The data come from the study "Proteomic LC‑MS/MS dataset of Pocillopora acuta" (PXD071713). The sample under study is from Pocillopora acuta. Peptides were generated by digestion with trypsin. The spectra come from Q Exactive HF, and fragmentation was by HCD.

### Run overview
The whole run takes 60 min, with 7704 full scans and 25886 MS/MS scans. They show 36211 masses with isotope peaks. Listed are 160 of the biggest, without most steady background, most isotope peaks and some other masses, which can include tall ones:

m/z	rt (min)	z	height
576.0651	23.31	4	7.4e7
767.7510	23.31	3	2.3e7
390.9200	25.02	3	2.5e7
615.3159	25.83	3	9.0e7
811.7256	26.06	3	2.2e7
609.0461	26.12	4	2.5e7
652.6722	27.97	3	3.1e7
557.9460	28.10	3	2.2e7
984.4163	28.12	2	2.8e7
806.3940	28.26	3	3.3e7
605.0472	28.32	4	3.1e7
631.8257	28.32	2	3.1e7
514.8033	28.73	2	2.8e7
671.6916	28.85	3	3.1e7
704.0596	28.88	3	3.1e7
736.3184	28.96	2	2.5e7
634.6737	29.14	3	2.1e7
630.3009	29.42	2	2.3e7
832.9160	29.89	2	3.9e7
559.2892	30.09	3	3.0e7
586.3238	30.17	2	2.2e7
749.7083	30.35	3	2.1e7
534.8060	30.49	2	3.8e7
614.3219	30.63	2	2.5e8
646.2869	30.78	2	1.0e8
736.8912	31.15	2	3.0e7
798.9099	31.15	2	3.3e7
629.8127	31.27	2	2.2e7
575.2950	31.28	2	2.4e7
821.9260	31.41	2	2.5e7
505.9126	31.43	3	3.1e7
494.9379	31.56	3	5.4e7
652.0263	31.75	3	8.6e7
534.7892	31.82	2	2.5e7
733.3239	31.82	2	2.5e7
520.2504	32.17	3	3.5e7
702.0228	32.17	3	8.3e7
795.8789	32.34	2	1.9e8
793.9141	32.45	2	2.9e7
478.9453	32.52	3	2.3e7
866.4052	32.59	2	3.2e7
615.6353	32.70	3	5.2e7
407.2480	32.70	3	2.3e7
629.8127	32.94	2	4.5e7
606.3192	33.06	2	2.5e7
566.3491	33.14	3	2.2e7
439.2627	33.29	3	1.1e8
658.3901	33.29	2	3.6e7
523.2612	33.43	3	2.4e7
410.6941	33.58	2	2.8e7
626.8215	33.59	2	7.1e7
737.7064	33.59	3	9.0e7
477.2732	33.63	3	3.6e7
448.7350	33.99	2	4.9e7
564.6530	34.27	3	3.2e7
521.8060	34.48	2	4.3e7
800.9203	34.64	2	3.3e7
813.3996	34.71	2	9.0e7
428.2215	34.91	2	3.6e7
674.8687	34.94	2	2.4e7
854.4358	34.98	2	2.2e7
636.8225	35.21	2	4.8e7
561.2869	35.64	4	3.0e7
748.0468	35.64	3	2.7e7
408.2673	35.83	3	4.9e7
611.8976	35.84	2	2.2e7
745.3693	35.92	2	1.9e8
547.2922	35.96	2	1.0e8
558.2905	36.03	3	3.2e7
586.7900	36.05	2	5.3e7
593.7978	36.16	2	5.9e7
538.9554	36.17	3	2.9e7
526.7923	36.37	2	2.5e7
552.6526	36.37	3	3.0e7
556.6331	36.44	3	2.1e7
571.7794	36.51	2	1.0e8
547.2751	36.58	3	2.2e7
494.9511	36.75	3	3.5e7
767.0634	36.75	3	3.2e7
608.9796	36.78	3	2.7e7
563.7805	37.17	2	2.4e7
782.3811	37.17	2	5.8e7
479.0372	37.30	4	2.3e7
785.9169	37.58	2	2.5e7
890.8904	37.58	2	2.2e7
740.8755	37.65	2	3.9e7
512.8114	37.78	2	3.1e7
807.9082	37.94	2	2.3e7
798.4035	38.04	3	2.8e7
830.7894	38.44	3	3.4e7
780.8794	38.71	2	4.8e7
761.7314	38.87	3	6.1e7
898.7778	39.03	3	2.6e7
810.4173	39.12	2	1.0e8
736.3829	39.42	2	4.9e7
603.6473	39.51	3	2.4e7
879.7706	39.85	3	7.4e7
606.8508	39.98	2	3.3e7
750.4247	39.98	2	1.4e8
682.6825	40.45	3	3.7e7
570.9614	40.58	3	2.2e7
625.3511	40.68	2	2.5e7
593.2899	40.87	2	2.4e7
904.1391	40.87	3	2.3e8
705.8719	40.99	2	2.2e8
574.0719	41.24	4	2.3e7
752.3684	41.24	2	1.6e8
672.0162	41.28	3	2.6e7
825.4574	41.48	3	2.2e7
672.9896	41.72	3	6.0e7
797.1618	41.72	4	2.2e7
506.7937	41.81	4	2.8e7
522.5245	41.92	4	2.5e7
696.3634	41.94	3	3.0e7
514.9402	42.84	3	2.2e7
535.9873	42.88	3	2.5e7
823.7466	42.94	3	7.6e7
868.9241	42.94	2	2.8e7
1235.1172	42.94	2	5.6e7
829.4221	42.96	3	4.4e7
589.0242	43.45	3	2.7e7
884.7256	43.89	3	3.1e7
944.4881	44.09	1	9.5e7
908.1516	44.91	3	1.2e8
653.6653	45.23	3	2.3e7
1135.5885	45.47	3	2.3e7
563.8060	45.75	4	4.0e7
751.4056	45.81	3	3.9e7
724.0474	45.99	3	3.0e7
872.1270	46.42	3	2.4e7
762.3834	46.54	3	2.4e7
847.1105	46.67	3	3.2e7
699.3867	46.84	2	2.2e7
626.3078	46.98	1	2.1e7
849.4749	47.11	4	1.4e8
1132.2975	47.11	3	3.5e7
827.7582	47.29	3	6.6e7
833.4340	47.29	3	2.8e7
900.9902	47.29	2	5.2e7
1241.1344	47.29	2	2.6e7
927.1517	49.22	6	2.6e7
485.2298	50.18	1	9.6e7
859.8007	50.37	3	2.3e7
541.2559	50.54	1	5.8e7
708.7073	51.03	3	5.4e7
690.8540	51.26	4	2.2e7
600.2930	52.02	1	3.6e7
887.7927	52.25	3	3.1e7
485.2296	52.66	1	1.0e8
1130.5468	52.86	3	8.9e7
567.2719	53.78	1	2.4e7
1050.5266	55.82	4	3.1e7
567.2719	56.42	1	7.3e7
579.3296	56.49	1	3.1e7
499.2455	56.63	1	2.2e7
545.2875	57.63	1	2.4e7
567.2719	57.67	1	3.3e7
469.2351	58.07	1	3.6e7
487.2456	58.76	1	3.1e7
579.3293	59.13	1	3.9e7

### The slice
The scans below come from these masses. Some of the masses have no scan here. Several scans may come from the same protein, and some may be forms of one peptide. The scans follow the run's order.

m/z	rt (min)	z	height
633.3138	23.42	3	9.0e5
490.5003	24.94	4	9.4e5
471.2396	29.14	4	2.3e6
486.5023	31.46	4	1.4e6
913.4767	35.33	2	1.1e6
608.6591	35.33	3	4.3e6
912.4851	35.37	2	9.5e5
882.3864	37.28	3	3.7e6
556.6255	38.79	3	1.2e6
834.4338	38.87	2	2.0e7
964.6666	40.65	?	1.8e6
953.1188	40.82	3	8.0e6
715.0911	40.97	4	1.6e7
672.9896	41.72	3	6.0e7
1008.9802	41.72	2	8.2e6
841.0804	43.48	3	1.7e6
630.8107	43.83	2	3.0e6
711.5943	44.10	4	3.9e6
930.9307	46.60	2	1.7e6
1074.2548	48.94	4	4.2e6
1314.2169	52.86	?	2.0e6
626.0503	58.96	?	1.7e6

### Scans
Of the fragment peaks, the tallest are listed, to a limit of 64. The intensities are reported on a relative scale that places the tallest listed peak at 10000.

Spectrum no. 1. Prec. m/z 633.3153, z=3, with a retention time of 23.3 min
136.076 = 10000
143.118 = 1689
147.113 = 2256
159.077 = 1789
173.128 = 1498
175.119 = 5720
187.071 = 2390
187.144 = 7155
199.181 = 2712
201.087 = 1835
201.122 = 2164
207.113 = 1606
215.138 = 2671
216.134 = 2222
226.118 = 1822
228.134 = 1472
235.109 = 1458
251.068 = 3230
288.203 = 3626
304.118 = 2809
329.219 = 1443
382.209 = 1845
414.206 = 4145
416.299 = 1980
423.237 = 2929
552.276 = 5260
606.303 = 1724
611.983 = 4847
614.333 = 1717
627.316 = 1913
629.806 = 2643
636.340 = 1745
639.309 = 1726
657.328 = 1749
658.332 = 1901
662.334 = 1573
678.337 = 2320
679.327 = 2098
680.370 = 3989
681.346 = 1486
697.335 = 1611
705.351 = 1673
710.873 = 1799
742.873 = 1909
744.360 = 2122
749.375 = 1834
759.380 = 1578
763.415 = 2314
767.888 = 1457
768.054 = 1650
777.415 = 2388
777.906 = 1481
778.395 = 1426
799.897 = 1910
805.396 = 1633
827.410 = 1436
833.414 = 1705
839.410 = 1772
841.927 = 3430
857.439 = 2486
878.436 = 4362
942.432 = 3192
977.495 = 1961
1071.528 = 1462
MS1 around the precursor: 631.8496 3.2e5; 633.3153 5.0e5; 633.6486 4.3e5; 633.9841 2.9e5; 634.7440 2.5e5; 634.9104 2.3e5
Peak labels:
| m/z | ion |
|---|---|
| 175.119 | y1 +R |
| 423.237 | y3 +FT |
| 552.276 | y4 +E |
| 680.370 | y5 +K |
| 827.410 | y6 +M(ox) |
| 942.432 | y7 +D |
| 742.873 | y12(2+) |
| 799.897 | y13(2+) +N |
| 187.071 | b2 +AD |
| 414.206 | b4 +IN |
| 657.328 | b6 +KD |
| 744.360 | b7 +S |
| 857.439 | b8 +L |
| 1071.528 | b10 +VD |
| 763.415 | y6-CH4SO |
| 878.436 | y7-CH4SO |
| 710.873 | y12-CH4SO(2+) |
| 639.309 | b6-H2O |
| 839.410 | b8-H2O |
| 159.077 | a2 |
| 611.983 | p-CH4SO(3+) |
| 627.316 | p-H2O(3+) |
Candidate: ADINKDSLVDM(ox)KEFTR (99%)

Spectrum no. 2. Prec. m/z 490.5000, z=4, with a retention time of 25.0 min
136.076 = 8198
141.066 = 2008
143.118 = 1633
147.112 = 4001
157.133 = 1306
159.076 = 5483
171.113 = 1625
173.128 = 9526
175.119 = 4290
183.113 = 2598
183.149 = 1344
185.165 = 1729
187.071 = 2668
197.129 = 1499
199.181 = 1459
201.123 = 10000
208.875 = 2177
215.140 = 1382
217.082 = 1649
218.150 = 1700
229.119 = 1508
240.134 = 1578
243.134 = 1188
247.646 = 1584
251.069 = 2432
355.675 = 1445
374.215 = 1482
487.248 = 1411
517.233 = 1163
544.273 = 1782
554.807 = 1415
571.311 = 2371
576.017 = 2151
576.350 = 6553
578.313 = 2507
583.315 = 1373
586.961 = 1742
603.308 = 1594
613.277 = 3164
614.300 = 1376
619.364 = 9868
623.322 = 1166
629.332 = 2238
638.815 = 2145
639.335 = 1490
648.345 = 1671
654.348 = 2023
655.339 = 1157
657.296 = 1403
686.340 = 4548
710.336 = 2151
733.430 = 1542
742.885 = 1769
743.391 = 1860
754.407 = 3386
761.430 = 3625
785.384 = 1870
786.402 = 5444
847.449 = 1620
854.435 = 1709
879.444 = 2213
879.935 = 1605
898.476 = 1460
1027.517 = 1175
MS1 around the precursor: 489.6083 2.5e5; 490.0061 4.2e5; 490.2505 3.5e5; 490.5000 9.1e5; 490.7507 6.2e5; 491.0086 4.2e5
Peak labels:
| m/z | ion |
|---|---|
| 147.112 | y1 +K |
| 657.296 | y5 |
| 785.384 | y6 +K |
| 898.476 | y7 +L |
| 1027.517 | y8 +E |
| 578.313 | y9(2+) +K |
| 686.340 | y11(2+) +SE |
| 742.885 | y12(2+) +L |
| 786.402 | y13(2+) +S |
| 879.444 | y15(2+) +GE |
| 201.123 | b2 +VT |
| 654.348 | y11-CH4SO(2+) |
| 754.407 | y13-CH4SO(2+) |
| 183.113 | b2-H2O |
| 240.134 | b3-H2O |
| 173.128 | a2 |
| 743.391 | y12(2+) M+1 |
Candidate: VTGESLSEKELKDM(ox)FTK selected as M+1 (99%)

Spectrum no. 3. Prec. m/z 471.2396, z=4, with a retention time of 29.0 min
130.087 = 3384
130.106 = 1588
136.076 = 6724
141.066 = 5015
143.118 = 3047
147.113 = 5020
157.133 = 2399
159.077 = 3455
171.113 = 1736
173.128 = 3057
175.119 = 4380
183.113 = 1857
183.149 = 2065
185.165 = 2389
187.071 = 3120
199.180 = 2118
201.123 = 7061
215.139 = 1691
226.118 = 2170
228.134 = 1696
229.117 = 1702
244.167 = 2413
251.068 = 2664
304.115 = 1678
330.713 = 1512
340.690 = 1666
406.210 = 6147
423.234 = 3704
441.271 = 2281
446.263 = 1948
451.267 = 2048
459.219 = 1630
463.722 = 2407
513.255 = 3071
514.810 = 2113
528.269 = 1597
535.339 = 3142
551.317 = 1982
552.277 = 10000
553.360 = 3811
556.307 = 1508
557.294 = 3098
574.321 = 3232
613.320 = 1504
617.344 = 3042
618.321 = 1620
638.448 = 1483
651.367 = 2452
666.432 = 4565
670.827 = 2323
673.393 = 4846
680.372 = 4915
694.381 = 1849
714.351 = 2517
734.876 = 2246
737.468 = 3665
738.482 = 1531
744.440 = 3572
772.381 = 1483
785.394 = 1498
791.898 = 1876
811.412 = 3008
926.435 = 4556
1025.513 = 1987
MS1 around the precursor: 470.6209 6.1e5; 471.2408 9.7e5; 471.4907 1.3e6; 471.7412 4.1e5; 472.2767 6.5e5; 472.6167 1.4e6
Compared with scan 1, this peptide measures about 15.99 Da lighter. Recurring here: scan 1's b2, y1, y3, y4 and y5. Moved by the same mass, divided by the ion's charge: scan 1's y6 to 811.412, y7 to 926.435, y12(2+) to 734.876, y13(2+) to 791.898.
Peak labels:
| m/z | ion |
|---|---|
| 175.119 | y1 +R |
| 423.234 | y3 +FT |
| 552.277 | y4 +E |
| 680.372 | y5 +K |
| 340.690 | y5(2+) |
| 811.412 | y6 +M |
| 406.210 | y6(2+) |
| 926.435 | y7 +D |
| 463.722 | y7(2+) |
| 1025.513 | y8 +V |
| 513.255 | y8(2+) |
| 613.320 | y10(2+) +SL |
| 670.827 | y11(2+) +D |
| 734.876 | y12(2+) +K |
| 791.898 | y13(2+) +N |
| 528.269 | y13(3+) |
| 187.071 | b2 +AD |
| 159.077 | a2 |
Candidate: ADINKDSLVDMKEFTR (99%)

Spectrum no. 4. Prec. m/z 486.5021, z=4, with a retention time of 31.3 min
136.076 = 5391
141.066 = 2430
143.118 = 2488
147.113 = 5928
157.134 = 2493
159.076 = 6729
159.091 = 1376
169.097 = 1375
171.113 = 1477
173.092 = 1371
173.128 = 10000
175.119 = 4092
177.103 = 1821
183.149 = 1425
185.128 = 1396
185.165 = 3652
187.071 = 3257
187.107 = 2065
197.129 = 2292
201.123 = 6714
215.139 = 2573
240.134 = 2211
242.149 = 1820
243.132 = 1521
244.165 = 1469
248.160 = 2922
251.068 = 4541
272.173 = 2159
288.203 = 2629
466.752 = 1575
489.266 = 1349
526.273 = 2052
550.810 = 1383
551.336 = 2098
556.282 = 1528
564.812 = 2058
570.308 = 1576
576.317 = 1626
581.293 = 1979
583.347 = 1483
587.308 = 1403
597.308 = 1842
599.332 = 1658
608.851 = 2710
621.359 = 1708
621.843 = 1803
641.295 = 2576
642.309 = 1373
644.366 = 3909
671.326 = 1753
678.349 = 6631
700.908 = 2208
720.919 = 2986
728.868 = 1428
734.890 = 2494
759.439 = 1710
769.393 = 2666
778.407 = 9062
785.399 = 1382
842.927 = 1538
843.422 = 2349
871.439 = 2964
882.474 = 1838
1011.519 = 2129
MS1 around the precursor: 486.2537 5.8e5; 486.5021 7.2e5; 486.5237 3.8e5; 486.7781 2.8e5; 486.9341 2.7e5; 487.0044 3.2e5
Peak labels:
| m/z | ion |
|---|---|
| 147.113 | y1 +K |
| 248.160 | y2 +T |
| 526.273 | y4 +MF |
| 641.295 | y5 +D |
| 769.393 | y6 +K |
| 882.474 | y7 +L |
| 1011.519 | y8 +E |
| 570.308 | y9(2+) +K |
| 678.349 | y11(2+) +SE |
| 734.890 | y12(2+) +L |
| 778.407 | y13(2+) +S |
| 842.927 | y14(2+) +E |
| 871.439 | y15(2+) +G |
| 581.293 | y15(3+) |
| 201.123 | b2 +VT |
| 587.308 | b6 |
| 240.134 | b3-H2O |
| 173.128 | a2 |
| 843.422 | y14(2+) M+1 |
Candidate: VTGESLSEKELKDMFTK selected as M+1 (99%)

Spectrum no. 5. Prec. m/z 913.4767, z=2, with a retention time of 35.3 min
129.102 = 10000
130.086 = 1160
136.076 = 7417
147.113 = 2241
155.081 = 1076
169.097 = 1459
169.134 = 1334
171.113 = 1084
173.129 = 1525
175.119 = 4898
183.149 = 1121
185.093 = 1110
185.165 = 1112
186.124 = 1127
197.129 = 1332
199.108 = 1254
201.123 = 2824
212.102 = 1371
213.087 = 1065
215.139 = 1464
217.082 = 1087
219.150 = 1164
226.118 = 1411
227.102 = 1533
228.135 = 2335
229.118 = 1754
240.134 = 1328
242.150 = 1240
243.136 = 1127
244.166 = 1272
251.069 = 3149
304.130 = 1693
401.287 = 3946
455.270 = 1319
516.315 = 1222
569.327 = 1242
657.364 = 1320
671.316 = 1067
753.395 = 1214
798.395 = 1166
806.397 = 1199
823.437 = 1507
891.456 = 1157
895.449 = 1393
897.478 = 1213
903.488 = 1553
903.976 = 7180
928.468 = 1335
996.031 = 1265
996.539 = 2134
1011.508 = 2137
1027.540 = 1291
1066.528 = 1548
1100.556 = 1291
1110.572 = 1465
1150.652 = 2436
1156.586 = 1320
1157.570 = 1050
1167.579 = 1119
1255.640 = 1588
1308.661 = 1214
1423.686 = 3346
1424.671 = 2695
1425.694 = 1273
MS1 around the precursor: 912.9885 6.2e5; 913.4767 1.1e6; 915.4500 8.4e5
Peak labels:
| m/z | ion |
|---|---|
| 175.119 | y1 +R |
| 401.287 | y3 +LI |
| 516.315 | y4 +D |
| 1255.640 | y11 |
| 455.270 | b4 |
| 569.327 | b5 +N |
| 753.395 | b7 +PS |
| 1066.528 | b10 +PSE |
| 1308.661 | b12 +LE |
| 1423.686 | b13 +D |
| 903.488 | p-H2O(2+) |
| 903.976 | p-NH3(2+) |
Candidate: RLGQNPSPSELEDLIR selected as M+2 (70%)

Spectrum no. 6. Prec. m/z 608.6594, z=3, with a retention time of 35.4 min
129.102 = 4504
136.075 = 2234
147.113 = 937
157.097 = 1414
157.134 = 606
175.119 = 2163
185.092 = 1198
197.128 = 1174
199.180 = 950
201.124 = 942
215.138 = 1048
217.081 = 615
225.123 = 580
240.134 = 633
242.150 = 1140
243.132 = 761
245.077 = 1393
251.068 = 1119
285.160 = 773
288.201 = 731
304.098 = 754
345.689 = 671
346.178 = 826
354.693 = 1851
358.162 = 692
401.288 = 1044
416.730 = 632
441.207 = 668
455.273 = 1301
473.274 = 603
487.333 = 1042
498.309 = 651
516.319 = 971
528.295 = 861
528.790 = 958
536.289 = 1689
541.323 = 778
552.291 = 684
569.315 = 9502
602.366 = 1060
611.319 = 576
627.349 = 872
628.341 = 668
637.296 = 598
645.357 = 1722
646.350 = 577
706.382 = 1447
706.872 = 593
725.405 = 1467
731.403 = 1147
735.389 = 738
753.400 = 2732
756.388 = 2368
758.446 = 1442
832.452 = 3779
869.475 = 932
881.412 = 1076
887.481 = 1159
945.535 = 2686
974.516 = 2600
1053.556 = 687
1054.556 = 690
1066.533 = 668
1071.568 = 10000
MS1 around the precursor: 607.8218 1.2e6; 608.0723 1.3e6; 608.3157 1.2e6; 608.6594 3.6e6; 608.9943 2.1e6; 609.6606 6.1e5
Peak labels:
| m/z | ion |
|---|---|
| 175.119 | y1 +R |
| 288.201 | y2 +I |
| 401.288 | y3 +L |
| 516.319 | y4 +D |
| 645.357 | y5 +E |
| 758.446 | y6 +L |
| 887.481 | y7 +E |
| 974.516 | y8 +S |
| 1071.568 | y9 +P |
| 536.289 | y9(2+) |
| 455.273 | b4 |
| 569.315 | b5 +N |
| 285.160 | b5(2+) |
| 753.400 | b7 +PS |
| 1066.533 | b10 +PSE |
| 498.309 | y4-H2O |
| 627.349 | y5-H2O |
| 869.475 | y7-H2O |
| 1053.556 | y9-H2O |
| 552.291 | b5-NH3 |
| 735.389 | b7-H2O |
| 832.452 | b8-H2O |
| 416.730 | b8-H2O(2+) |
| 541.323 | a5 |
| 725.405 | a7 |
| 157.097 | PS-CO internal |
| 185.092 | PS internal |
| 215.138 | EL-CO internal |
| 217.081 | SE internal |
| 225.123 | EL-H2O internal |
| 243.132 | EL internal |
| 245.077 | ED internal |
| 358.162 | LED internal |
| 1054.556 | y9-H2O M+1 |
Candidate: RLGQNPSPSELEDLIR (99%)

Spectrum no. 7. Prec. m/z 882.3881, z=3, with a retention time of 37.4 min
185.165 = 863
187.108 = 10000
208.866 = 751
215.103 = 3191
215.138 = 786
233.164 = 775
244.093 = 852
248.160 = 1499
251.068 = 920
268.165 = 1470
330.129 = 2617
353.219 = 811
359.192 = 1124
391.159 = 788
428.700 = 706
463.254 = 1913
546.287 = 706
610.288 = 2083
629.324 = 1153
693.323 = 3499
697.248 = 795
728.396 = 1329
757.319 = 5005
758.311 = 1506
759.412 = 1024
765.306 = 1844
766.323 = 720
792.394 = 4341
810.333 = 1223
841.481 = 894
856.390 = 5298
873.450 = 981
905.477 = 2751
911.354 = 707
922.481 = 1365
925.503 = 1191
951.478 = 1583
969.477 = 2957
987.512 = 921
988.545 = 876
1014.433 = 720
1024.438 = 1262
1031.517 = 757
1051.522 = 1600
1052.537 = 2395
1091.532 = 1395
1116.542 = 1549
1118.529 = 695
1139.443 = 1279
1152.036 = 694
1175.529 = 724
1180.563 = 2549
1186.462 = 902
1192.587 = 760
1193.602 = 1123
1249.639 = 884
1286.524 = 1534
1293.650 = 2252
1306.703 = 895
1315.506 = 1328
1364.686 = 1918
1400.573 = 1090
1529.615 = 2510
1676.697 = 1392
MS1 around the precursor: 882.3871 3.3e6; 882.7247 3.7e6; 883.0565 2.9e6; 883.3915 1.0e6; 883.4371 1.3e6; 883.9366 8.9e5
Peak labels:
| m/z | ion |
|---|---|
| 248.160 | y2 +TK |
| 463.254 | y4 +SQ |
| 610.288 | y5 +M(ox) |
| 757.319 | y6 +M(ox) |
| 856.390 | y7 +V |
| 428.700 | y7(2+) |
| 969.477 | y8 +L |
| 1116.542 | y9 +F |
| 215.103 | b2 +DV |
| 330.129 | b3 +D |
| 911.354 | b9 |
| 1024.438 | b10 +I |
| 1139.443 | b11 +D |
| 1286.524 | b12 +F |
| 1400.573 | b13 +N |
| 1529.615 | b14 +E |
| 765.306 | b14(2+) |
| 1676.697 | b15 +F |
| 359.192 | y3-NH3 |
| 546.287 | y5-CH4SO |
| 693.323 | y6-CH4SO |
| 792.394 | y7-CH4SO |
| 905.477 | y8-CH4SO |
| 951.478 | y8-H2O |
| 187.108 | a2 |
| 244.093 | NE internal |
| 391.159 | FNE internal |
Candidate: DVDADNSGHIDFNEFLVM(ox)M(ox)SQTK (99%)

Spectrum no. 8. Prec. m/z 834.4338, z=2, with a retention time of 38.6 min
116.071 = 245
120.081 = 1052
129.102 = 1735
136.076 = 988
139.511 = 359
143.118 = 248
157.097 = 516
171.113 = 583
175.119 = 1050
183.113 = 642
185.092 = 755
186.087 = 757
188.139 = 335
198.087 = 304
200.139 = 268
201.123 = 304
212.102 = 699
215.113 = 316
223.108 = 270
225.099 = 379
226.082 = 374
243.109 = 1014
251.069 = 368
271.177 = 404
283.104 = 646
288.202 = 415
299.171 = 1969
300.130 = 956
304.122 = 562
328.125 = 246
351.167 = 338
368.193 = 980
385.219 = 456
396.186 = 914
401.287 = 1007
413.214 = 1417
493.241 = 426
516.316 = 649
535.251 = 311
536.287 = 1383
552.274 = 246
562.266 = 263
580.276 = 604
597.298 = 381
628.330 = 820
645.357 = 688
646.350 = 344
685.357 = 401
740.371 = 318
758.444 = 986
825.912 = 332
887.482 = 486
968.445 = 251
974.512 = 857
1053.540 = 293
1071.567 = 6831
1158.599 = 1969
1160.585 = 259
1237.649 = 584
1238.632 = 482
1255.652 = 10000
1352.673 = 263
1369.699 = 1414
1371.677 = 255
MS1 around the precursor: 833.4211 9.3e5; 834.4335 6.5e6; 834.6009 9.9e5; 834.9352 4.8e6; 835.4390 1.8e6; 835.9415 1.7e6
Relative to scan 6, this peptide measures about 156.10 Da lighter. The peaks in common include that scan's y3, y4, y5, y6, y7, y8, y9 and y9(2+). Shifted by that mass: scan 6's b4 to 299.171 (b3 here), b5 to 413.214 (b4 here), b7 to 597.298 (b6 here).
Peak labels:
| m/z | ion |
|---|---|
| 175.119 | y1 +R |
| 288.202 | y2 +I |
| 401.287 | y3 +L |
| 516.316 | y4 +D |
| 645.357 | y5 +E |
| 758.444 | y6 +L |
| 887.482 | y7 +E |
| 974.512 | y8 +S |
| 1071.567 | y9 +P |
| 536.287 | y9(2+) |
| 1158.599 | y10 +S |
| 1255.652 | y11 +P |
| 628.330 | y11(2+) |
| 1369.699 | y12 +N |
| 685.357 | y12(2+) |
| 171.113 | b2 +LG |
| 299.171 | b3 +Q |
| 413.214 | b4 +N |
| 597.298 | b6 +PS |
| 1237.649 | y11-H2O |
| 1238.632 | y11-NH3 |
| 1352.673 | y12-NH3 |
| 740.371 | y13-H2O(2+) |
| 396.186 | b4-NH3 |
| 493.241 | b5-NH3 |
| 580.276 | b6-NH3 |
| 143.118 | a2 |
| 271.177 | a3 |
| 385.219 | a4 |
| 157.097 | PS-CO internal |
| 185.092 | PS internal |
| 186.087 | GQ internal |
| 212.102 | NP internal |
| 215.113 | QN-CO internal |
| 243.109 | QN internal |
| 300.130 | GQN internal |
Candidate: LGQNPSPSELEDLIR (99%)

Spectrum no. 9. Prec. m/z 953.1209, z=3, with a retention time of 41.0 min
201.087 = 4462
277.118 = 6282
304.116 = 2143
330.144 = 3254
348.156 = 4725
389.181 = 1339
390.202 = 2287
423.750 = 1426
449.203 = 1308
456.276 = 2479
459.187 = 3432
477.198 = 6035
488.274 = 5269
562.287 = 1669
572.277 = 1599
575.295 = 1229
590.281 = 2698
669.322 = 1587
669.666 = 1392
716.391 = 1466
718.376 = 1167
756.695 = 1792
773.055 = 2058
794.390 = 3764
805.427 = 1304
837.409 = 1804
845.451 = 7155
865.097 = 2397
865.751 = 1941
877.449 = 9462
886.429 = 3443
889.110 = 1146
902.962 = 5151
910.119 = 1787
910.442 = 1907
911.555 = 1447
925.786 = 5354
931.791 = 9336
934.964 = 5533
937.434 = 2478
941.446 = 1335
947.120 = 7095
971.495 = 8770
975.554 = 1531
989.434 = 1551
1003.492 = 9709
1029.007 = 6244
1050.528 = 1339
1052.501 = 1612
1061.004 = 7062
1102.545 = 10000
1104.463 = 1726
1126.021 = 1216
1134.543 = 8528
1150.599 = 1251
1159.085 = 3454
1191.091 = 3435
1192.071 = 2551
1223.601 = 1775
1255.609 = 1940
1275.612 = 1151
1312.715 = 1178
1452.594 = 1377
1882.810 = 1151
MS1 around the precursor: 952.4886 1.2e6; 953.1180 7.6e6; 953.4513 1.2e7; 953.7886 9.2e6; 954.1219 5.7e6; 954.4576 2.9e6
Peak labels:
| m/z | ion |
|---|---|
| 423.750 | y7(2+) |
| 488.274 | y8(2+) +E |
| 805.427 | y14(2+) |
| 877.449 | y16(2+) +GS |
| 934.964 | y17(2+) +D |
| 1003.492 | y18(2+) +H |
| 1061.004 | y19(2+) +D |
| 1134.543 | y20(2+) +F |
| 1191.091 | y21(2+) +L |
| 1255.609 | y22(2+) +E |
| 837.409 | y22(3+) |
| 886.429 | y23(3+) +F |
| 201.087 | b2 +EA |
| 348.156 | b3 +F |
| 477.198 | b4 +E |
| 590.281 | b5 +L |
| 989.434 | b8 +FDH |
| 1104.463 | b9 +D |
| 1452.594 | b13 |
| 1882.810 | b17 |
| 716.391 | y6-NH3 |
| 456.276 | y8-CH4SO(2+) |
| 845.451 | y16-CH4SO(2+) |
| 902.962 | y17-CH4SO(2+) |
| 971.495 | y18-CH4SO(2+) |
| 1029.007 | y19-CH4SO(2+) |
| 1052.501 | y19-NH3(2+) |
| 1102.545 | y20-CH4SO(2+) |
| 1126.021 | y20-NH3(2+) |
| 1159.085 | y21-CH4SO(2+) |
| 1223.601 | y22-CH4SO(2+) |
| 330.144 | b3-H2O |
| 459.187 | b4-H2O |
| 572.277 | b5-H2O |
| 449.203 | a4 |
| 562.287 | a5 |
| 931.791 | p-CH4SO(3+) |
| 947.120 | p-H2O(3+) |
| 277.118 | FE internal |
| 390.202 | FEL internal |
Candidate: EAFELFDHDGSGFITTDEIGVVM(ox)RR (99%)

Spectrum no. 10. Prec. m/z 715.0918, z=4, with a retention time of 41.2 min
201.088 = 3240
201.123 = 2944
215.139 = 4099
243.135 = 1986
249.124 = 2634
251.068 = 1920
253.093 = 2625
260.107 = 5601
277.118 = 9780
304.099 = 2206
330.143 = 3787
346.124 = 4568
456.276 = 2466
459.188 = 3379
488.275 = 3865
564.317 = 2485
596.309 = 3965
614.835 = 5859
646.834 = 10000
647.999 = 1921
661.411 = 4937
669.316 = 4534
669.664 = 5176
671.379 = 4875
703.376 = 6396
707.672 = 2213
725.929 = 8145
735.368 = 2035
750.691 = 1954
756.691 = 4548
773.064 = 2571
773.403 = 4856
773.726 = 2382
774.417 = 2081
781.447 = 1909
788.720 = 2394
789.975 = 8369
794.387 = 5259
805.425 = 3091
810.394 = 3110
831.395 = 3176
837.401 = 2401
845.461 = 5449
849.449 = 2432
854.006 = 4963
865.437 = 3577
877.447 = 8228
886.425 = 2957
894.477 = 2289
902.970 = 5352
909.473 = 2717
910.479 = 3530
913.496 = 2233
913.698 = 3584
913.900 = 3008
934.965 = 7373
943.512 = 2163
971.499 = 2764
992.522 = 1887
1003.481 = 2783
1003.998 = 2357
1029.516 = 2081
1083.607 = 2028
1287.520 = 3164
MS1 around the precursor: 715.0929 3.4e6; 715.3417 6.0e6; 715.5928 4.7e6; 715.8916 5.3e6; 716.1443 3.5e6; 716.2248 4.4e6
The same neutral mass as scan 9, in a different charge state and at about the same time. The peaks in common include that scan's b2, y8(2+), y14(2+), y16(2+), y17(2+), y18(2+), y22(3+) and y23(3+).
Peak labels:
| m/z | ion |
|---|---|
| 488.275 | y8(2+) |
| 596.309 | y10(2+) +TD |
| 646.834 | y11(2+) +T |
| 703.376 | y12(2+) +I |
| 805.425 | y14(2+) +GF |
| 877.447 | y16(2+) +GS |
| 934.965 | y17(2+) +D |
| 1003.481 | y18(2+) +H |
| 707.672 | y19(3+) +D |
| 756.691 | y20(3+) +F |
| 794.387 | y21(3+) +L |
| 837.401 | y22(3+) +E |
| 886.425 | y23(3+) +F |
| 201.088 | b2 +EA |
| 456.276 | y8-CH4SO(2+) |
| 614.835 | y11-CH4SO(2+) |
| 671.379 | y12-CH4SO(2+) |
| 330.143 | b3-H2O |
| 459.188 | b4-H2O |
| 1287.520 | b12-H2O |
| 346.124 | TDE internal |
Candidate: EAFELFDHDGSGFITTDEIGVVM(ox)RR (99%)

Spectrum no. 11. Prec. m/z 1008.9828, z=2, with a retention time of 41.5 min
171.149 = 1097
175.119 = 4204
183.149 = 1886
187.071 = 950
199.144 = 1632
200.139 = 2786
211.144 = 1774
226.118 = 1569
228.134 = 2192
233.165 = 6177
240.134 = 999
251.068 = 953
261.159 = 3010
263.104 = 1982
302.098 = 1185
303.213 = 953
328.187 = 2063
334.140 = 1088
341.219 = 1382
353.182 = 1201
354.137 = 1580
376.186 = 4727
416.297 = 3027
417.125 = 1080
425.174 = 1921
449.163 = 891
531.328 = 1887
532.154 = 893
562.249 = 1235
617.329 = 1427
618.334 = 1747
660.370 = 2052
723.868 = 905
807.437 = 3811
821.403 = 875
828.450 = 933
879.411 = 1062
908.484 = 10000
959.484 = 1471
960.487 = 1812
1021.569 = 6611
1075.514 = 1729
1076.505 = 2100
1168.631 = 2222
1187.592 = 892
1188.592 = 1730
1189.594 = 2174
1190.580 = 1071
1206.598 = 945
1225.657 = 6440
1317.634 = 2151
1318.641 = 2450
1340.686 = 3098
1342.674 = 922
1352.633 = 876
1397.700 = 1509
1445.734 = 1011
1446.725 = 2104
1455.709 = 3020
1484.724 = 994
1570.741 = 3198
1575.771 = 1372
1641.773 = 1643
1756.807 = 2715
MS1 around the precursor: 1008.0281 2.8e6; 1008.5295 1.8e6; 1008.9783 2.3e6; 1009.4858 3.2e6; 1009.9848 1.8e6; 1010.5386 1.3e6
Peak labels:
| m/z | ion |
|---|---|
| 175.119 | y1 +R |
| 303.213 | y2 +K |
| 416.297 | y3 +L |
| 531.328 | y4 +D |
| 660.370 | y5 +E |
| 807.437 | y6 +F |
| 908.484 | y7 +T |
| 1021.569 | y8 +I |
| 1168.631 | y9 +F |
| 1225.657 | y10 +G |
| 1340.686 | y11 +D |
| 1455.709 | y12 +D |
| 1570.741 | y13 +D |
| 1641.773 | y14 +A |
| 1756.807 | y15 +D |
| 261.159 | b2 +LF |
| 376.186 | b3 +D |
| 562.249 | b5 +AD |
| 233.165 | a2 |
| 187.071 | DA internal |
| 263.104 | FD internal |
| 302.098 | DAD internal |
| 334.140 | FDA internal |
| 417.125 | DADD internal |
| 449.163 | FDAD internal |
Candidate: LFDADDDGFITFEDLKR (99%)
Further peaks fit a co-eluting peptide: VVELEKEIDNLDAELER (2+), giving b2 199.144, b3 328.187, y5 617.329, y8 959.484, y10 1187.592

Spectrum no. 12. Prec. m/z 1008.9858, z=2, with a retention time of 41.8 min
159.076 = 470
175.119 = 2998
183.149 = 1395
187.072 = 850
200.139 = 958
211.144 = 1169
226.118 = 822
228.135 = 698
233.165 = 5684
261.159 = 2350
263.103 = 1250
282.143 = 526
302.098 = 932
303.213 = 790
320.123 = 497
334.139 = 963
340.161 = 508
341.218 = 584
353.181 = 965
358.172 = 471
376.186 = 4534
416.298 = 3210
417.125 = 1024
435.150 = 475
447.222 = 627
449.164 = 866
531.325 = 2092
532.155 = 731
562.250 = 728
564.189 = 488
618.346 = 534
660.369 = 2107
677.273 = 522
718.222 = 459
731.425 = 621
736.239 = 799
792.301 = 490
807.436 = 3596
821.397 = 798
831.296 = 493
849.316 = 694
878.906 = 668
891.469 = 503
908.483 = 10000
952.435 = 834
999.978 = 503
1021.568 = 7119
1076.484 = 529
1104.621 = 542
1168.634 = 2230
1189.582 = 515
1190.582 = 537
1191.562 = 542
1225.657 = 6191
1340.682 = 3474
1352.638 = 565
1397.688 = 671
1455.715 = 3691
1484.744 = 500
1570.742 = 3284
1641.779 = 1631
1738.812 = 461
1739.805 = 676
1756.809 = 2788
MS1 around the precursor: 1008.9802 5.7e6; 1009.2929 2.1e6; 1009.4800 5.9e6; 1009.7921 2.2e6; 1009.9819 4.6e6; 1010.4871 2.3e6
Same precursor as scan 11 and at about the same time. Recurring here: scan 11's y8, y9, y10, y11, y12, y13, y14 and y15.
Peak labels:
| m/z | ion |
|---|---|
| 175.119 | y1 +R |
| 303.213 | y2 +K |
| 416.298 | y3 +L |
| 531.325 | y4 +D |
| 660.369 | y5 +E |
| 807.436 | y6 +F |
| 908.483 | y7 +T |
| 1021.568 | y8 +I |
| 1168.634 | y9 +F |
| 1225.657 | y10 +G |
| 1340.682 | y11 +D |
| 1455.715 | y12 +D |
| 1570.742 | y13 +D |
| 1641.779 | y14 +A |
| 821.397 | y14(2+) |
| 1756.809 | y15 +D |
| 878.906 | y15(2+) |
| 952.435 | y16(2+) +F |
| 261.159 | b2 +LF |
| 376.186 | b3 +D |
| 447.222 | b4 +A |
| 562.250 | b5 +D |
| 677.273 | b6 +D |
| 792.301 | b7 +D |
| 849.316 | b8 +G |
| 891.469 | y7-NH3 |
| 1738.812 | y15-H2O |
| 358.172 | b3-H2O |
| 233.165 | a2 |
| 999.978 | p-H2O(2+) |
| 159.076 | DA-CO internal |
| 187.072 | DA internal |
| 263.103 | FD internal |
| 302.098 | DAD internal |
| 320.123 | DGF internal |
| 334.139 | FDA internal |
| 417.125 | DADD internal |
| 435.150 | DDGF internal |
| 449.164 | FDAD internal |
| 1739.805 | y15-H2O M+1 |
Candidate: LFDADDDGFITFEDLKR (99%)

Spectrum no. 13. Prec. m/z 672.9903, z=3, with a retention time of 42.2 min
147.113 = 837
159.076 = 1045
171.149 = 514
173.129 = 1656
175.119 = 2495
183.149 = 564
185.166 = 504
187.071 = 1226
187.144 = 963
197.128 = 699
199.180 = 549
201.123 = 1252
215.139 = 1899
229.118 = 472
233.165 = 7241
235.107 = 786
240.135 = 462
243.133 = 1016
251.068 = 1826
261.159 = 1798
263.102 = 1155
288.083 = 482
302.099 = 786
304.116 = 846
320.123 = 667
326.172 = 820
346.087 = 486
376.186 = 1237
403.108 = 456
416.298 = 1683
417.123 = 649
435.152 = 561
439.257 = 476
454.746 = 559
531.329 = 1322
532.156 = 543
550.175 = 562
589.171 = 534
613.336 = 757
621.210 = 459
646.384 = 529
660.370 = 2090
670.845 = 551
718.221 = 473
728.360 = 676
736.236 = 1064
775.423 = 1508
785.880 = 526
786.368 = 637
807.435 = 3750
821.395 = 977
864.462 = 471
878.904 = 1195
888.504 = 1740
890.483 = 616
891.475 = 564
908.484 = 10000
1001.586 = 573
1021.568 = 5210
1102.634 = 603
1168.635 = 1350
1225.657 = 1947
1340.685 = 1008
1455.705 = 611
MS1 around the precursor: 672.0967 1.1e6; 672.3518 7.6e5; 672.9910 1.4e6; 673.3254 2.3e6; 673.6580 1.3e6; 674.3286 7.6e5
Same neutral mass as scan 11, in a different charge state. The peaks in common include that scan's y5, y6, y7, y8, y9, y10, y11 and y12.
Peak labels:
| m/z | ion |
|---|---|
| 175.119 | y1 +R |
| 416.298 | y3 +LK |
| 531.329 | y4 +D |
| 660.370 | y5 +E |
| 807.435 | y6 +F |
| 908.484 | y7 +T |
| 454.746 | y7(2+) |
| 1021.568 | y8 +I |
| 1168.635 | y9 +F |
| 1225.657 | y10 +G |
| 613.336 | y10(2+) |
| 1340.685 | y11 +D |
| 670.845 | y11(2+) |
| 1455.705 | y12 +D |
| 728.360 | y12(2+) |
| 785.880 | y13(2+) +D |
| 821.395 | y14(2+) +A |
| 878.904 | y15(2+) +D |
| 261.159 | b2 +LF |
| 376.186 | b3 +D |
| 233.165 | a2 |
| 159.076 | DA-CO internal |
| 187.071 | DA internal |
| 187.144 | IT-CO internal |
| 197.128 | IT-H2O internal |
| 201.123 | DL-CO internal |
| 215.139 | IT internal |
| 229.118 | DL internal |
| 235.107 | FD-CO internal |
| 263.102 | FD internal |
| 288.083 | DDG internal |
| 302.099 | DAD internal |
| 320.123 | DGF internal |
| 346.087 | DDD internal |
| 403.108 | DDDG internal |
| 417.123 | DADD internal |
| 435.152 | DDGF internal |
Candidate: LFDADDDGFITFEDLKR (99%)

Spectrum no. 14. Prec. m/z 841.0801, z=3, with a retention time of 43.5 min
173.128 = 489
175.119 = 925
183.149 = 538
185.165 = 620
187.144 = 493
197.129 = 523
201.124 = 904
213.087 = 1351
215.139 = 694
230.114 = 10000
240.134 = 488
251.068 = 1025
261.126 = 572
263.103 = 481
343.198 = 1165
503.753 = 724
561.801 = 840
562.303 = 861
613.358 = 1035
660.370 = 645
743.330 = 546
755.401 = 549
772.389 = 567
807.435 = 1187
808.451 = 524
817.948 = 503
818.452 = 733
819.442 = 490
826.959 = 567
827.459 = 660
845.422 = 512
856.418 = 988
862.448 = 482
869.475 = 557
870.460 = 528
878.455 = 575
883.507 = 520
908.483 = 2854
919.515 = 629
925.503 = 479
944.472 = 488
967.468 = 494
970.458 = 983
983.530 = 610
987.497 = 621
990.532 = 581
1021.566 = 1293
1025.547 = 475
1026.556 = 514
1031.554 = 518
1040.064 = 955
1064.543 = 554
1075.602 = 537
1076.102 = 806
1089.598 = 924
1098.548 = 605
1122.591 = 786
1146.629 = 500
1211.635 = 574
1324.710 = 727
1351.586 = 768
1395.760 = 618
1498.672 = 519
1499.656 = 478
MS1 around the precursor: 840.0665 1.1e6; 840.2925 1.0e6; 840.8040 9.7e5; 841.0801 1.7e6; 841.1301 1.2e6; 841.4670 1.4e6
Peak labels:
| m/z | ion |
|---|---|
| 175.119 | y1 +R |
| 660.370 | y5 |
| 807.435 | y6 +F |
| 908.483 | y7 +T |
| 1021.566 | y8 +I |
| 878.455 | b7 |
| 1351.586 | b12 |
| 1498.672 | b13 +F |
Candidate: QAFRLFDADDDGFITFEDLKR selected as M+2 (90%)

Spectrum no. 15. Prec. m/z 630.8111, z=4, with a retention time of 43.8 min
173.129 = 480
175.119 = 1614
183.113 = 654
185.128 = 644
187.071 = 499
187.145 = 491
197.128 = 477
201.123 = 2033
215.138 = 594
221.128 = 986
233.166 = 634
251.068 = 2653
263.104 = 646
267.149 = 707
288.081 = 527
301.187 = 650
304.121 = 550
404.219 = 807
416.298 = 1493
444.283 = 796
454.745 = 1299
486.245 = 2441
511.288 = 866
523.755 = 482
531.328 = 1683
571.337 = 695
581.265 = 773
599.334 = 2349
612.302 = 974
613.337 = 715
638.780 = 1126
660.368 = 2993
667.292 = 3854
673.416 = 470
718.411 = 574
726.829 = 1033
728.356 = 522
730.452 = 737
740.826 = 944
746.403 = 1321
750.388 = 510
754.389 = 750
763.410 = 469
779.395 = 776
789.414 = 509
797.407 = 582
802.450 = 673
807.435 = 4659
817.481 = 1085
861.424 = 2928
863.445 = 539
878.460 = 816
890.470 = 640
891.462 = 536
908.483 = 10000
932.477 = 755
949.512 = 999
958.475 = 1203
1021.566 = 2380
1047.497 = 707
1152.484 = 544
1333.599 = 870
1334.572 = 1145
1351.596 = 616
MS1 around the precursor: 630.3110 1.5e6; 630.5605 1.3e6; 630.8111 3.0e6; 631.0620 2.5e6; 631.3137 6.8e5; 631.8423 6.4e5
Peak labels:
| m/z | ion |
|---|---|
| 175.119 | y1 +R |
| 416.298 | y3 +LK |
| 531.328 | y4 +D |
| 660.368 | y5 +E |
| 807.435 | y6 +F |
| 404.219 | y6(2+) |
| 908.483 | y7 +T |
| 454.745 | y7(2+) |
| 1021.566 | y8 +I |
| 511.288 | y8(2+) |
| 613.337 | y10(2+) +GF |
| 728.356 | y12(2+) +DD |
| 878.460 | b7 |
| 1351.596 | b12 |
| 890.470 | y7-H2O |
| 891.462 | y7-NH3 |
| 486.245 | b4-NH3 |
| 599.334 | b5-NH3 |
| 746.403 | b6-NH3 |
| 861.424 | b7-NH3 |
| 1047.497 | b9-NH3 |
| 523.755 | b9-H2O(2+) |
| 581.265 | b10-H2O(2+) |
| 638.780 | b11-H2O(2+) |
| 1334.572 | b12-NH3 |
| 667.292 | b12-H2O(2+) |
| 740.826 | b13-H2O(2+) |
| 187.071 | DA internal |
| 187.145 | IT-CO internal |
| 197.128 | IT-H2O internal |
| 215.138 | IT internal |
| 263.104 | FD internal |
| 288.081 | DDG internal |
Candidate: QAFRLFDADDDGFITFEDLKR selected as M+1 (99%)

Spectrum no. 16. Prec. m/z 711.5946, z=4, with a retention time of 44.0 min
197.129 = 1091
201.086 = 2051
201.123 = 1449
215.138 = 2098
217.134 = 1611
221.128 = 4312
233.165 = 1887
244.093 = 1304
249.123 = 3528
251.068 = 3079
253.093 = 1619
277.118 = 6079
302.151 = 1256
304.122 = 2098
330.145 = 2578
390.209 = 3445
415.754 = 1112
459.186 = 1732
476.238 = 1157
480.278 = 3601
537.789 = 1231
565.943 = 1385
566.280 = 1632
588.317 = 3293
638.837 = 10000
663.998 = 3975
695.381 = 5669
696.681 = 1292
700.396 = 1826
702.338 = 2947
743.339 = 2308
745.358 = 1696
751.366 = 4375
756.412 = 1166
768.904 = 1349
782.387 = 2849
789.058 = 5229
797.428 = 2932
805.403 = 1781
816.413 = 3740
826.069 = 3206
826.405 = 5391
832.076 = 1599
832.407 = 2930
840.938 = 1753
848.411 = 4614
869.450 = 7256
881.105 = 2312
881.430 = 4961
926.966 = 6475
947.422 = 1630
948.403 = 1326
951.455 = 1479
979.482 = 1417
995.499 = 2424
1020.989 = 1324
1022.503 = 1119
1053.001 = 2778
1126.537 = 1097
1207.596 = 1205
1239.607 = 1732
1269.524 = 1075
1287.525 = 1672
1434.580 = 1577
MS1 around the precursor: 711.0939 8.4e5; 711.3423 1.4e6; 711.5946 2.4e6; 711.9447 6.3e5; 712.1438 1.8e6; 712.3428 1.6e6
Peak labels:
| m/z | ion |
|---|---|
| 415.754 | y7(2+) |
| 480.278 | y8(2+) +E |
| 537.789 | y9(2+) +D |
| 588.317 | y10(2+) +T |
| 638.837 | y11(2+) +T |
| 695.381 | y12(2+) +I |
| 768.904 | y13(2+) +F |
| 797.428 | y14(2+) +G |
| 840.938 | y15(2+) +S |
| 869.450 | y16(2+) +G |
| 926.966 | y17(2+) +D |
| 995.499 | y18(2+) +H |
| 663.998 | y18(3+) |
| 1053.001 | y19(2+) +D |
| 702.338 | y19(3+) |
| 1126.537 | y20(2+) +F |
| 751.366 | y20(3+) |
| 789.058 | y21(3+) +L |
| 832.076 | y22(3+) +E |
| 881.105 | y23(3+) +F |
| 201.086 | b2 +EA |
| 700.396 | y6-NH3 |
| 330.145 | b3-H2O |
| 459.186 | b4-H2O |
| 1287.525 | b12-H2O |
| 1434.580 | b13-H2O |
| 197.129 | IT-H2O internal |
| 215.138 | IT internal |
| 249.123 | FE-CO internal |
| 253.093 | DH internal |
| 277.118 | FE internal |
| 832.407 | y22(3+) M+1 |
Candidate: EAFELFDHDGSGFITTDEIGVVMRR selected as M+2 (99%)

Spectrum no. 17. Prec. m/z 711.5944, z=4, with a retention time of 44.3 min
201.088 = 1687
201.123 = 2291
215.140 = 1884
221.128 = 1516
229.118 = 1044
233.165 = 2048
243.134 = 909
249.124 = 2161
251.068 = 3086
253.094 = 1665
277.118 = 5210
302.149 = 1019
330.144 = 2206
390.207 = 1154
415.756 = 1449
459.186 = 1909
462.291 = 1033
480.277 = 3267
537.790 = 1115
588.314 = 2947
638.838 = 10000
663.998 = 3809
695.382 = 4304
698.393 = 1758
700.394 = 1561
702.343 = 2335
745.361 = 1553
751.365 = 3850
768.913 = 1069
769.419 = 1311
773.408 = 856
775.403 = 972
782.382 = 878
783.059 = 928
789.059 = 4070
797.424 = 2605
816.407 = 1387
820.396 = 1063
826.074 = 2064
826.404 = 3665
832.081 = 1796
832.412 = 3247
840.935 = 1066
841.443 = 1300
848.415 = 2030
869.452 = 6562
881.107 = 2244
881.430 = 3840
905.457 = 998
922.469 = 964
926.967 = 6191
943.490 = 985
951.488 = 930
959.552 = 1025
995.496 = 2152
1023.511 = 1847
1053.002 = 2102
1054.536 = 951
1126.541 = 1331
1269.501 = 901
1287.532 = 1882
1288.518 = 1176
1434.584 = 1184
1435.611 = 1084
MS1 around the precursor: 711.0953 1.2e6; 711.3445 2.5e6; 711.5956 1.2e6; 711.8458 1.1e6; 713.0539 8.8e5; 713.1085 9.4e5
Peak labels:
| m/z | ion |
|---|---|
| 415.756 | y7(2+) |
| 959.552 | y8 +E |
| 480.277 | y8(2+) |
| 537.790 | y9(2+) +D |
| 588.314 | y10(2+) +T |
| 638.838 | y11(2+) +T |
| 695.382 | y12(2+) +I |
| 768.913 | y13(2+) +F |
| 797.424 | y14(2+) +G |
| 840.935 | y15(2+) +S |
| 869.452 | y16(2+) +G |
| 926.967 | y17(2+) +D |
| 995.496 | y18(2+) +H |
| 663.998 | y18(3+) |
| 1053.002 | y19(2+) +D |
| 702.343 | y19(3+) |
| 1126.541 | y20(2+) +F |
| 751.365 | y20(3+) |
| 789.059 | y21(3+) +L |
| 832.081 | y22(3+) +E |
| 201.088 | b2 +EA |
| 700.394 | y6-NH3 |
| 330.144 | b3-H2O |
| 459.186 | b4-H2O |
| 1287.532 | b12-H2O |
| 1434.584 | b13-H2O |
| 215.140 | IT internal |
| 243.134 | EL internal |
| 249.124 | FE-CO internal |
| 253.094 | DH internal |
| 277.118 | FE internal |
| 769.419 | y13(2+) M+1 |
| 832.412 | y22(3+) M+1 |
| 841.443 | y15(2+) M+1 |
Candidate: EAFELFDHDGSGFITTDEIGVVMRR selected as M+2 (99%)

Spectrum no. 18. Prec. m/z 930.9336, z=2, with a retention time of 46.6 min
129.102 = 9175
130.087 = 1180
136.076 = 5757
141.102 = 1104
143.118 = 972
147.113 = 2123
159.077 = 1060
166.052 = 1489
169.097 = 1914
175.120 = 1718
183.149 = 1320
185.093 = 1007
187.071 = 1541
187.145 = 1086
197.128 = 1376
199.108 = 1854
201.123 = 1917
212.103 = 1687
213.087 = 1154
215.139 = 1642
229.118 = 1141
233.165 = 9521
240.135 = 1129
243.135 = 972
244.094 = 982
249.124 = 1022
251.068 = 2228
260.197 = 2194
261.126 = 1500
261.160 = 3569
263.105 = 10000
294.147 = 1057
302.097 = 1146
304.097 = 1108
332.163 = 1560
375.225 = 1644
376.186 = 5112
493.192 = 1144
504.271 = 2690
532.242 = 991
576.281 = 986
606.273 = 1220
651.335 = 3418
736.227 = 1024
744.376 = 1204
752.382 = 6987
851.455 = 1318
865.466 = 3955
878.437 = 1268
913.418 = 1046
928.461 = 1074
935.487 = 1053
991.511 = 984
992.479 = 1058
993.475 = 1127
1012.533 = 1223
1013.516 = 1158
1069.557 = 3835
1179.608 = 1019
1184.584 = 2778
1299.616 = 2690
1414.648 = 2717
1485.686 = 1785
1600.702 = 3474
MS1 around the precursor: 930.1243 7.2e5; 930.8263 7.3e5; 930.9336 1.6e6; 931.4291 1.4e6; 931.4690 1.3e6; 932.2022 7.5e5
Compared with scan 13, this peptide measures about 156.10 Da lighter. The peaks in common include scan 13's b2 and b3. Shifted by that mass: scan 13's y3 to 260.197 (y2 here), y4 to 375.225 (y3 here), y5 to 504.271 (y4 here), y6 to 651.335 (y5 here), y7 to 752.382 (y6 here).
Peak labels:
| m/z | ion |
|---|---|
| 147.113 | y1 +K |
| 260.197 | y2 +L |
| 375.225 | y3 +D |
| 504.271 | y4 +E |
| 651.335 | y5 +F |
| 752.382 | y6 +T |
| 865.466 | y7 +I |
| 1012.533 | y8 +F |
| 1069.557 | y9 +G |
| 1184.584 | y10 +D |
| 1299.616 | y11 +D |
| 1414.648 | y12 +D |
| 1485.686 | y13 +A |
| 1600.702 | y14 +D |
| 261.160 | b2 +LF |
| 376.186 | b3 +D |
| 129.102 | y1-H2O |
| 130.087 | y1-NH3 |
| 233.165 | a2 |
| 159.077 | DA-CO internal |
| 187.071 | DA internal |
| 187.145 | IT-CO internal |
| 197.128 | IT-H2O internal |
| 201.123 | DL-CO internal |
| 215.139 | IT internal |
| 229.118 | DL internal |
| 249.124 | TF internal |
| 302.097 | DAD internal |
| 493.192 | TFED internal |
Candidate: LFDADDDGFITFEDLK (99%)

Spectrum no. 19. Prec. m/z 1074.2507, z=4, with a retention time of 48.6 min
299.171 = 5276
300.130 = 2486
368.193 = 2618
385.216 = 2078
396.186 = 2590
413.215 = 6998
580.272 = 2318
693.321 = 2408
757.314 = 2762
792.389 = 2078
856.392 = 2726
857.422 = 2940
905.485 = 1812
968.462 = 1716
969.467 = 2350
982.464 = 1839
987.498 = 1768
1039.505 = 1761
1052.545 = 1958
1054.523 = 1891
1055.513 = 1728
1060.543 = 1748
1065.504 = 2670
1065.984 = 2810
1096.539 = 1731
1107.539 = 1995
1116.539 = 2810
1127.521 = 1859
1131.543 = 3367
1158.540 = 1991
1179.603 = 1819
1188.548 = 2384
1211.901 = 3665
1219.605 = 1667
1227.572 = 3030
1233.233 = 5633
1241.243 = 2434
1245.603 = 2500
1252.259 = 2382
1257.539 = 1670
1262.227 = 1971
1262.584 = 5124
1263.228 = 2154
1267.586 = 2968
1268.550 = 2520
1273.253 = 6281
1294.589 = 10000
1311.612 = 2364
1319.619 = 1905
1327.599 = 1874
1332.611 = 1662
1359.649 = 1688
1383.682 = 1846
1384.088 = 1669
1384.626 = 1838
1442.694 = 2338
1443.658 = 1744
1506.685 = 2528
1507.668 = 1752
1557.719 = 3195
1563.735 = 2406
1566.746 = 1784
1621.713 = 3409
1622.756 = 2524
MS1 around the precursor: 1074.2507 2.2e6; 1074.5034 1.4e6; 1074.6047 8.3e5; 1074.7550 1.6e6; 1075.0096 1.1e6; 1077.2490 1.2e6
Against scan 7, this peptide measures about 1648.83 Da heavier. Recurring here: that scan's y6, y7, y8 and y9.
Peak labels:
| m/z | ion |
|---|---|
| 757.314 | y6 |
| 856.392 | y7 +V |
| 969.467 | y8 +L |
| 1116.539 | y9 +F |
| 1245.603 | y10 +E |
| 1359.649 | y11 +N |
| 1506.685 | y12 +F |
| 1621.713 | y13 +D |
| 1065.504 | y18(2+) |
| 1158.540 | y20(2+) +AD |
| 1233.233 | y32(3+) |
| 1262.227 | y33(3+) +S |
| 1294.589 | y34(3+) +P |
| 1332.611 | y35(3+) +N |
| 299.171 | b3 +LGQ |
| 413.215 | b4 +N |
| 1267.586 | b12 |
| 693.321 | y6-CH4SO |
| 792.389 | y7-CH4SO |
| 1052.545 | y9-CH4SO |
| 1227.572 | y10-H2O |
| 1442.694 | y12-CH4SO |
| 1557.719 | y13-CH4SO |
| 396.186 | b4-NH3 |
| 580.272 | b6-NH3 |
| 1131.543 | b21-NH3(2+) |
| 385.216 | a4 |
| 300.130 | GQN internal |
Candidate: LGQNPSPSELEDLIRDVDADNSGHIDFNEFLVM(ox)M(ox)SQTK (90%)

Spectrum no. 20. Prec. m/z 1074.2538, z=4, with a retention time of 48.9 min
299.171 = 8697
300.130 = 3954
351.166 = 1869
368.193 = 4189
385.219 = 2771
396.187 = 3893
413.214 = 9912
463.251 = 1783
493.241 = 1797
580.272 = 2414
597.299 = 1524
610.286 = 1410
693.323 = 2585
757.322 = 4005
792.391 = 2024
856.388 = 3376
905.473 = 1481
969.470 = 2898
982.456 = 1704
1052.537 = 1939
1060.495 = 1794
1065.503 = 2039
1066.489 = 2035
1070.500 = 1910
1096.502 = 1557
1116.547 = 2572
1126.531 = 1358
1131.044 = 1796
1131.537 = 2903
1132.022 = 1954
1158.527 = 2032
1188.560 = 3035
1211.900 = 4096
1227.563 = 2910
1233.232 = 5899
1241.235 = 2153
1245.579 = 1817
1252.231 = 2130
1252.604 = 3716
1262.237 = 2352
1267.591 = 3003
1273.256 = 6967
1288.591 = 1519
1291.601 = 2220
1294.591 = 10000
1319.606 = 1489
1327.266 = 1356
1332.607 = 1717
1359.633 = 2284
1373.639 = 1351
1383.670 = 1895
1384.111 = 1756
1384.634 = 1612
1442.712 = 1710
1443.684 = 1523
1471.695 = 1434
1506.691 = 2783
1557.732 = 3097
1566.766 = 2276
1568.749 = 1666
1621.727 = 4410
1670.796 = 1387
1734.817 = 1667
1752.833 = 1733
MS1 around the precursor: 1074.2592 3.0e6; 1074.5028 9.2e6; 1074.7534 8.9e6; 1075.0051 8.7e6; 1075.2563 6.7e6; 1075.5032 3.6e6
Same precursor as scan 19 and at about the same time. The peaks in common include that scan's y12, y13, y18(2+), y20(2+), y32(3+), y33(3+), y34(3+) and y35(3+).
Peak labels:
| m/z | ion |
|---|---|
| 463.251 | y4 |
| 610.286 | y5 +M(ox) |
| 757.322 | y6 +M(ox) |
| 856.388 | y7 +V |
| 969.470 | y8 +L |
| 1116.547 | y9 +F |
| 1245.579 | y10 +E |
| 1359.633 | y11 +N |
| 1506.691 | y12 +F |
| 1621.727 | y13 +D |
| 1734.817 | y14 +I |
| 1065.503 | y18(2+) |
| 1158.527 | y20(2+) +AD |
| 1233.232 | y32(3+) |
| 1262.237 | y33(3+) +S |
| 1294.591 | y34(3+) +P |
| 1332.607 | y35(3+) +N |
| 299.171 | b3 +LGQ |
| 413.214 | b4 +N |
| 597.299 | b6 +PS |
| 1267.591 | b12 |
| 693.323 | y6-CH4SO |
| 792.391 | y7-CH4SO |
| 905.473 | y8-CH4SO |
| 1052.537 | y9-CH4SO |
| 1227.563 | y10-H2O |
| 1557.732 | y13-CH4SO |
| 396.187 | b4-NH3 |
| 493.241 | b5-NH3 |
| 580.272 | b6-NH3 |
| 1131.044 | b21-H2O(2+) |
| 1131.537 | b21-NH3(2+) |
| 385.219 | a4 |
| 300.130 | GQN internal |
Candidate: LGQNPSPSELEDLIRDVDADNSGHIDFNEFLVM(ox)M(ox)SQTK (90%)

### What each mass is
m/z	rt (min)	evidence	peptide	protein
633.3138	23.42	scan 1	ADINKDSLVDM(ox)KEFTR	EF-hand domain-containing protein (A0A3M6URJ8)
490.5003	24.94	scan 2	VTGESLSEKELKDM(ox)FTK selected as M+1	EF-hand domain-containing protein (A0A3M6URJ8)
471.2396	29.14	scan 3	ADINKDSLVDMKEFTR	EF-hand domain-containing protein (A0A3M6URJ8)
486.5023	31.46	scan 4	VTGESLSEKELKDMFTK selected as M+1	EF-hand domain-containing protein (A0A3M6URJ8)
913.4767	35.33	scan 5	RLGQNPSPSELEDLIR selected as M+2 (uncertain)	EF-hand domain-containing protein (A0A3M6URJ8), if the peptide is right
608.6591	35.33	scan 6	RLGQNPSPSELEDLIR	EF-hand domain-containing protein (A0A3M6URJ8)
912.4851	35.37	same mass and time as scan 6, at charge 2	RLGQNPSPSELEDLIR	EF-hand domain-containing protein (A0A3M6URJ8)
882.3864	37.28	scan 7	DVDADNSGHIDFNEFLVM(ox)M(ox)SQTK	EF-hand domain-containing protein (A0A3M6URJ8)
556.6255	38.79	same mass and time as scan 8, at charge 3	LGQNPSPSELEDLIR	EF-hand domain-containing protein (A0A3M6URJ8)
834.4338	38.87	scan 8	LGQNPSPSELEDLIR	EF-hand domain-containing protein (A0A3M6URJ8)
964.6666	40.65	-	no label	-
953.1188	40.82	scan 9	EAFELFDHDGSGFITTDEIGVVM(ox)RR	EF-hand domain-containing protein (A0A3M6URJ8)
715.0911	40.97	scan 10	EAFELFDHDGSGFITTDEIGVVM(ox)RR	EF-hand domain-containing protein (A0A3M6URJ8)
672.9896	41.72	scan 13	LFDADDDGFITFEDLKR	EF-hand domain-containing protein (A0A3M6URJ8)
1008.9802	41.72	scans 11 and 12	LFDADDDGFITFEDLKR	EF-hand domain-containing protein (A0A3M6URJ8)
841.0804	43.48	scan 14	QAFRLFDADDDGFITFEDLKR selected as M+2	EF-hand domain-containing protein (A0A3M6URJ8)
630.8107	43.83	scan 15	QAFRLFDADDDGFITFEDLKR selected as M+1	EF-hand domain-containing protein (A0A3M6URJ8)
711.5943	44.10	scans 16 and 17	EAFELFDHDGSGFITTDEIGVVMRR selected as M+2	EF-hand domain-containing protein (A0A3M6URJ8)
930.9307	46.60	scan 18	LFDADDDGFITFEDLK	EF-hand domain-containing protein (A0A3M6URJ8)
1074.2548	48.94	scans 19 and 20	LGQNPSPSELEDLIRDVDADNSGHIDFNEFLVM(ox)M(ox)SQTK	EF-hand domain-containing protein (A0A3M6URJ8)
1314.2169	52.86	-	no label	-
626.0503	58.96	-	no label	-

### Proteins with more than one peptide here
- Scans 1, 2, 3, 4, 6, 7, 8, 9, 10, 11, 12, 13, 14, 15, 16, 17, 18, 19 and 20: 10 peptides of EF-hand domain-containing protein (pdam_00011430, A0A3M6URJ8, Pocillopora damicornis). These scans cover residues 63-125, 135-155 and 159-191 of its 312 residues. Scan 5 may belong here too.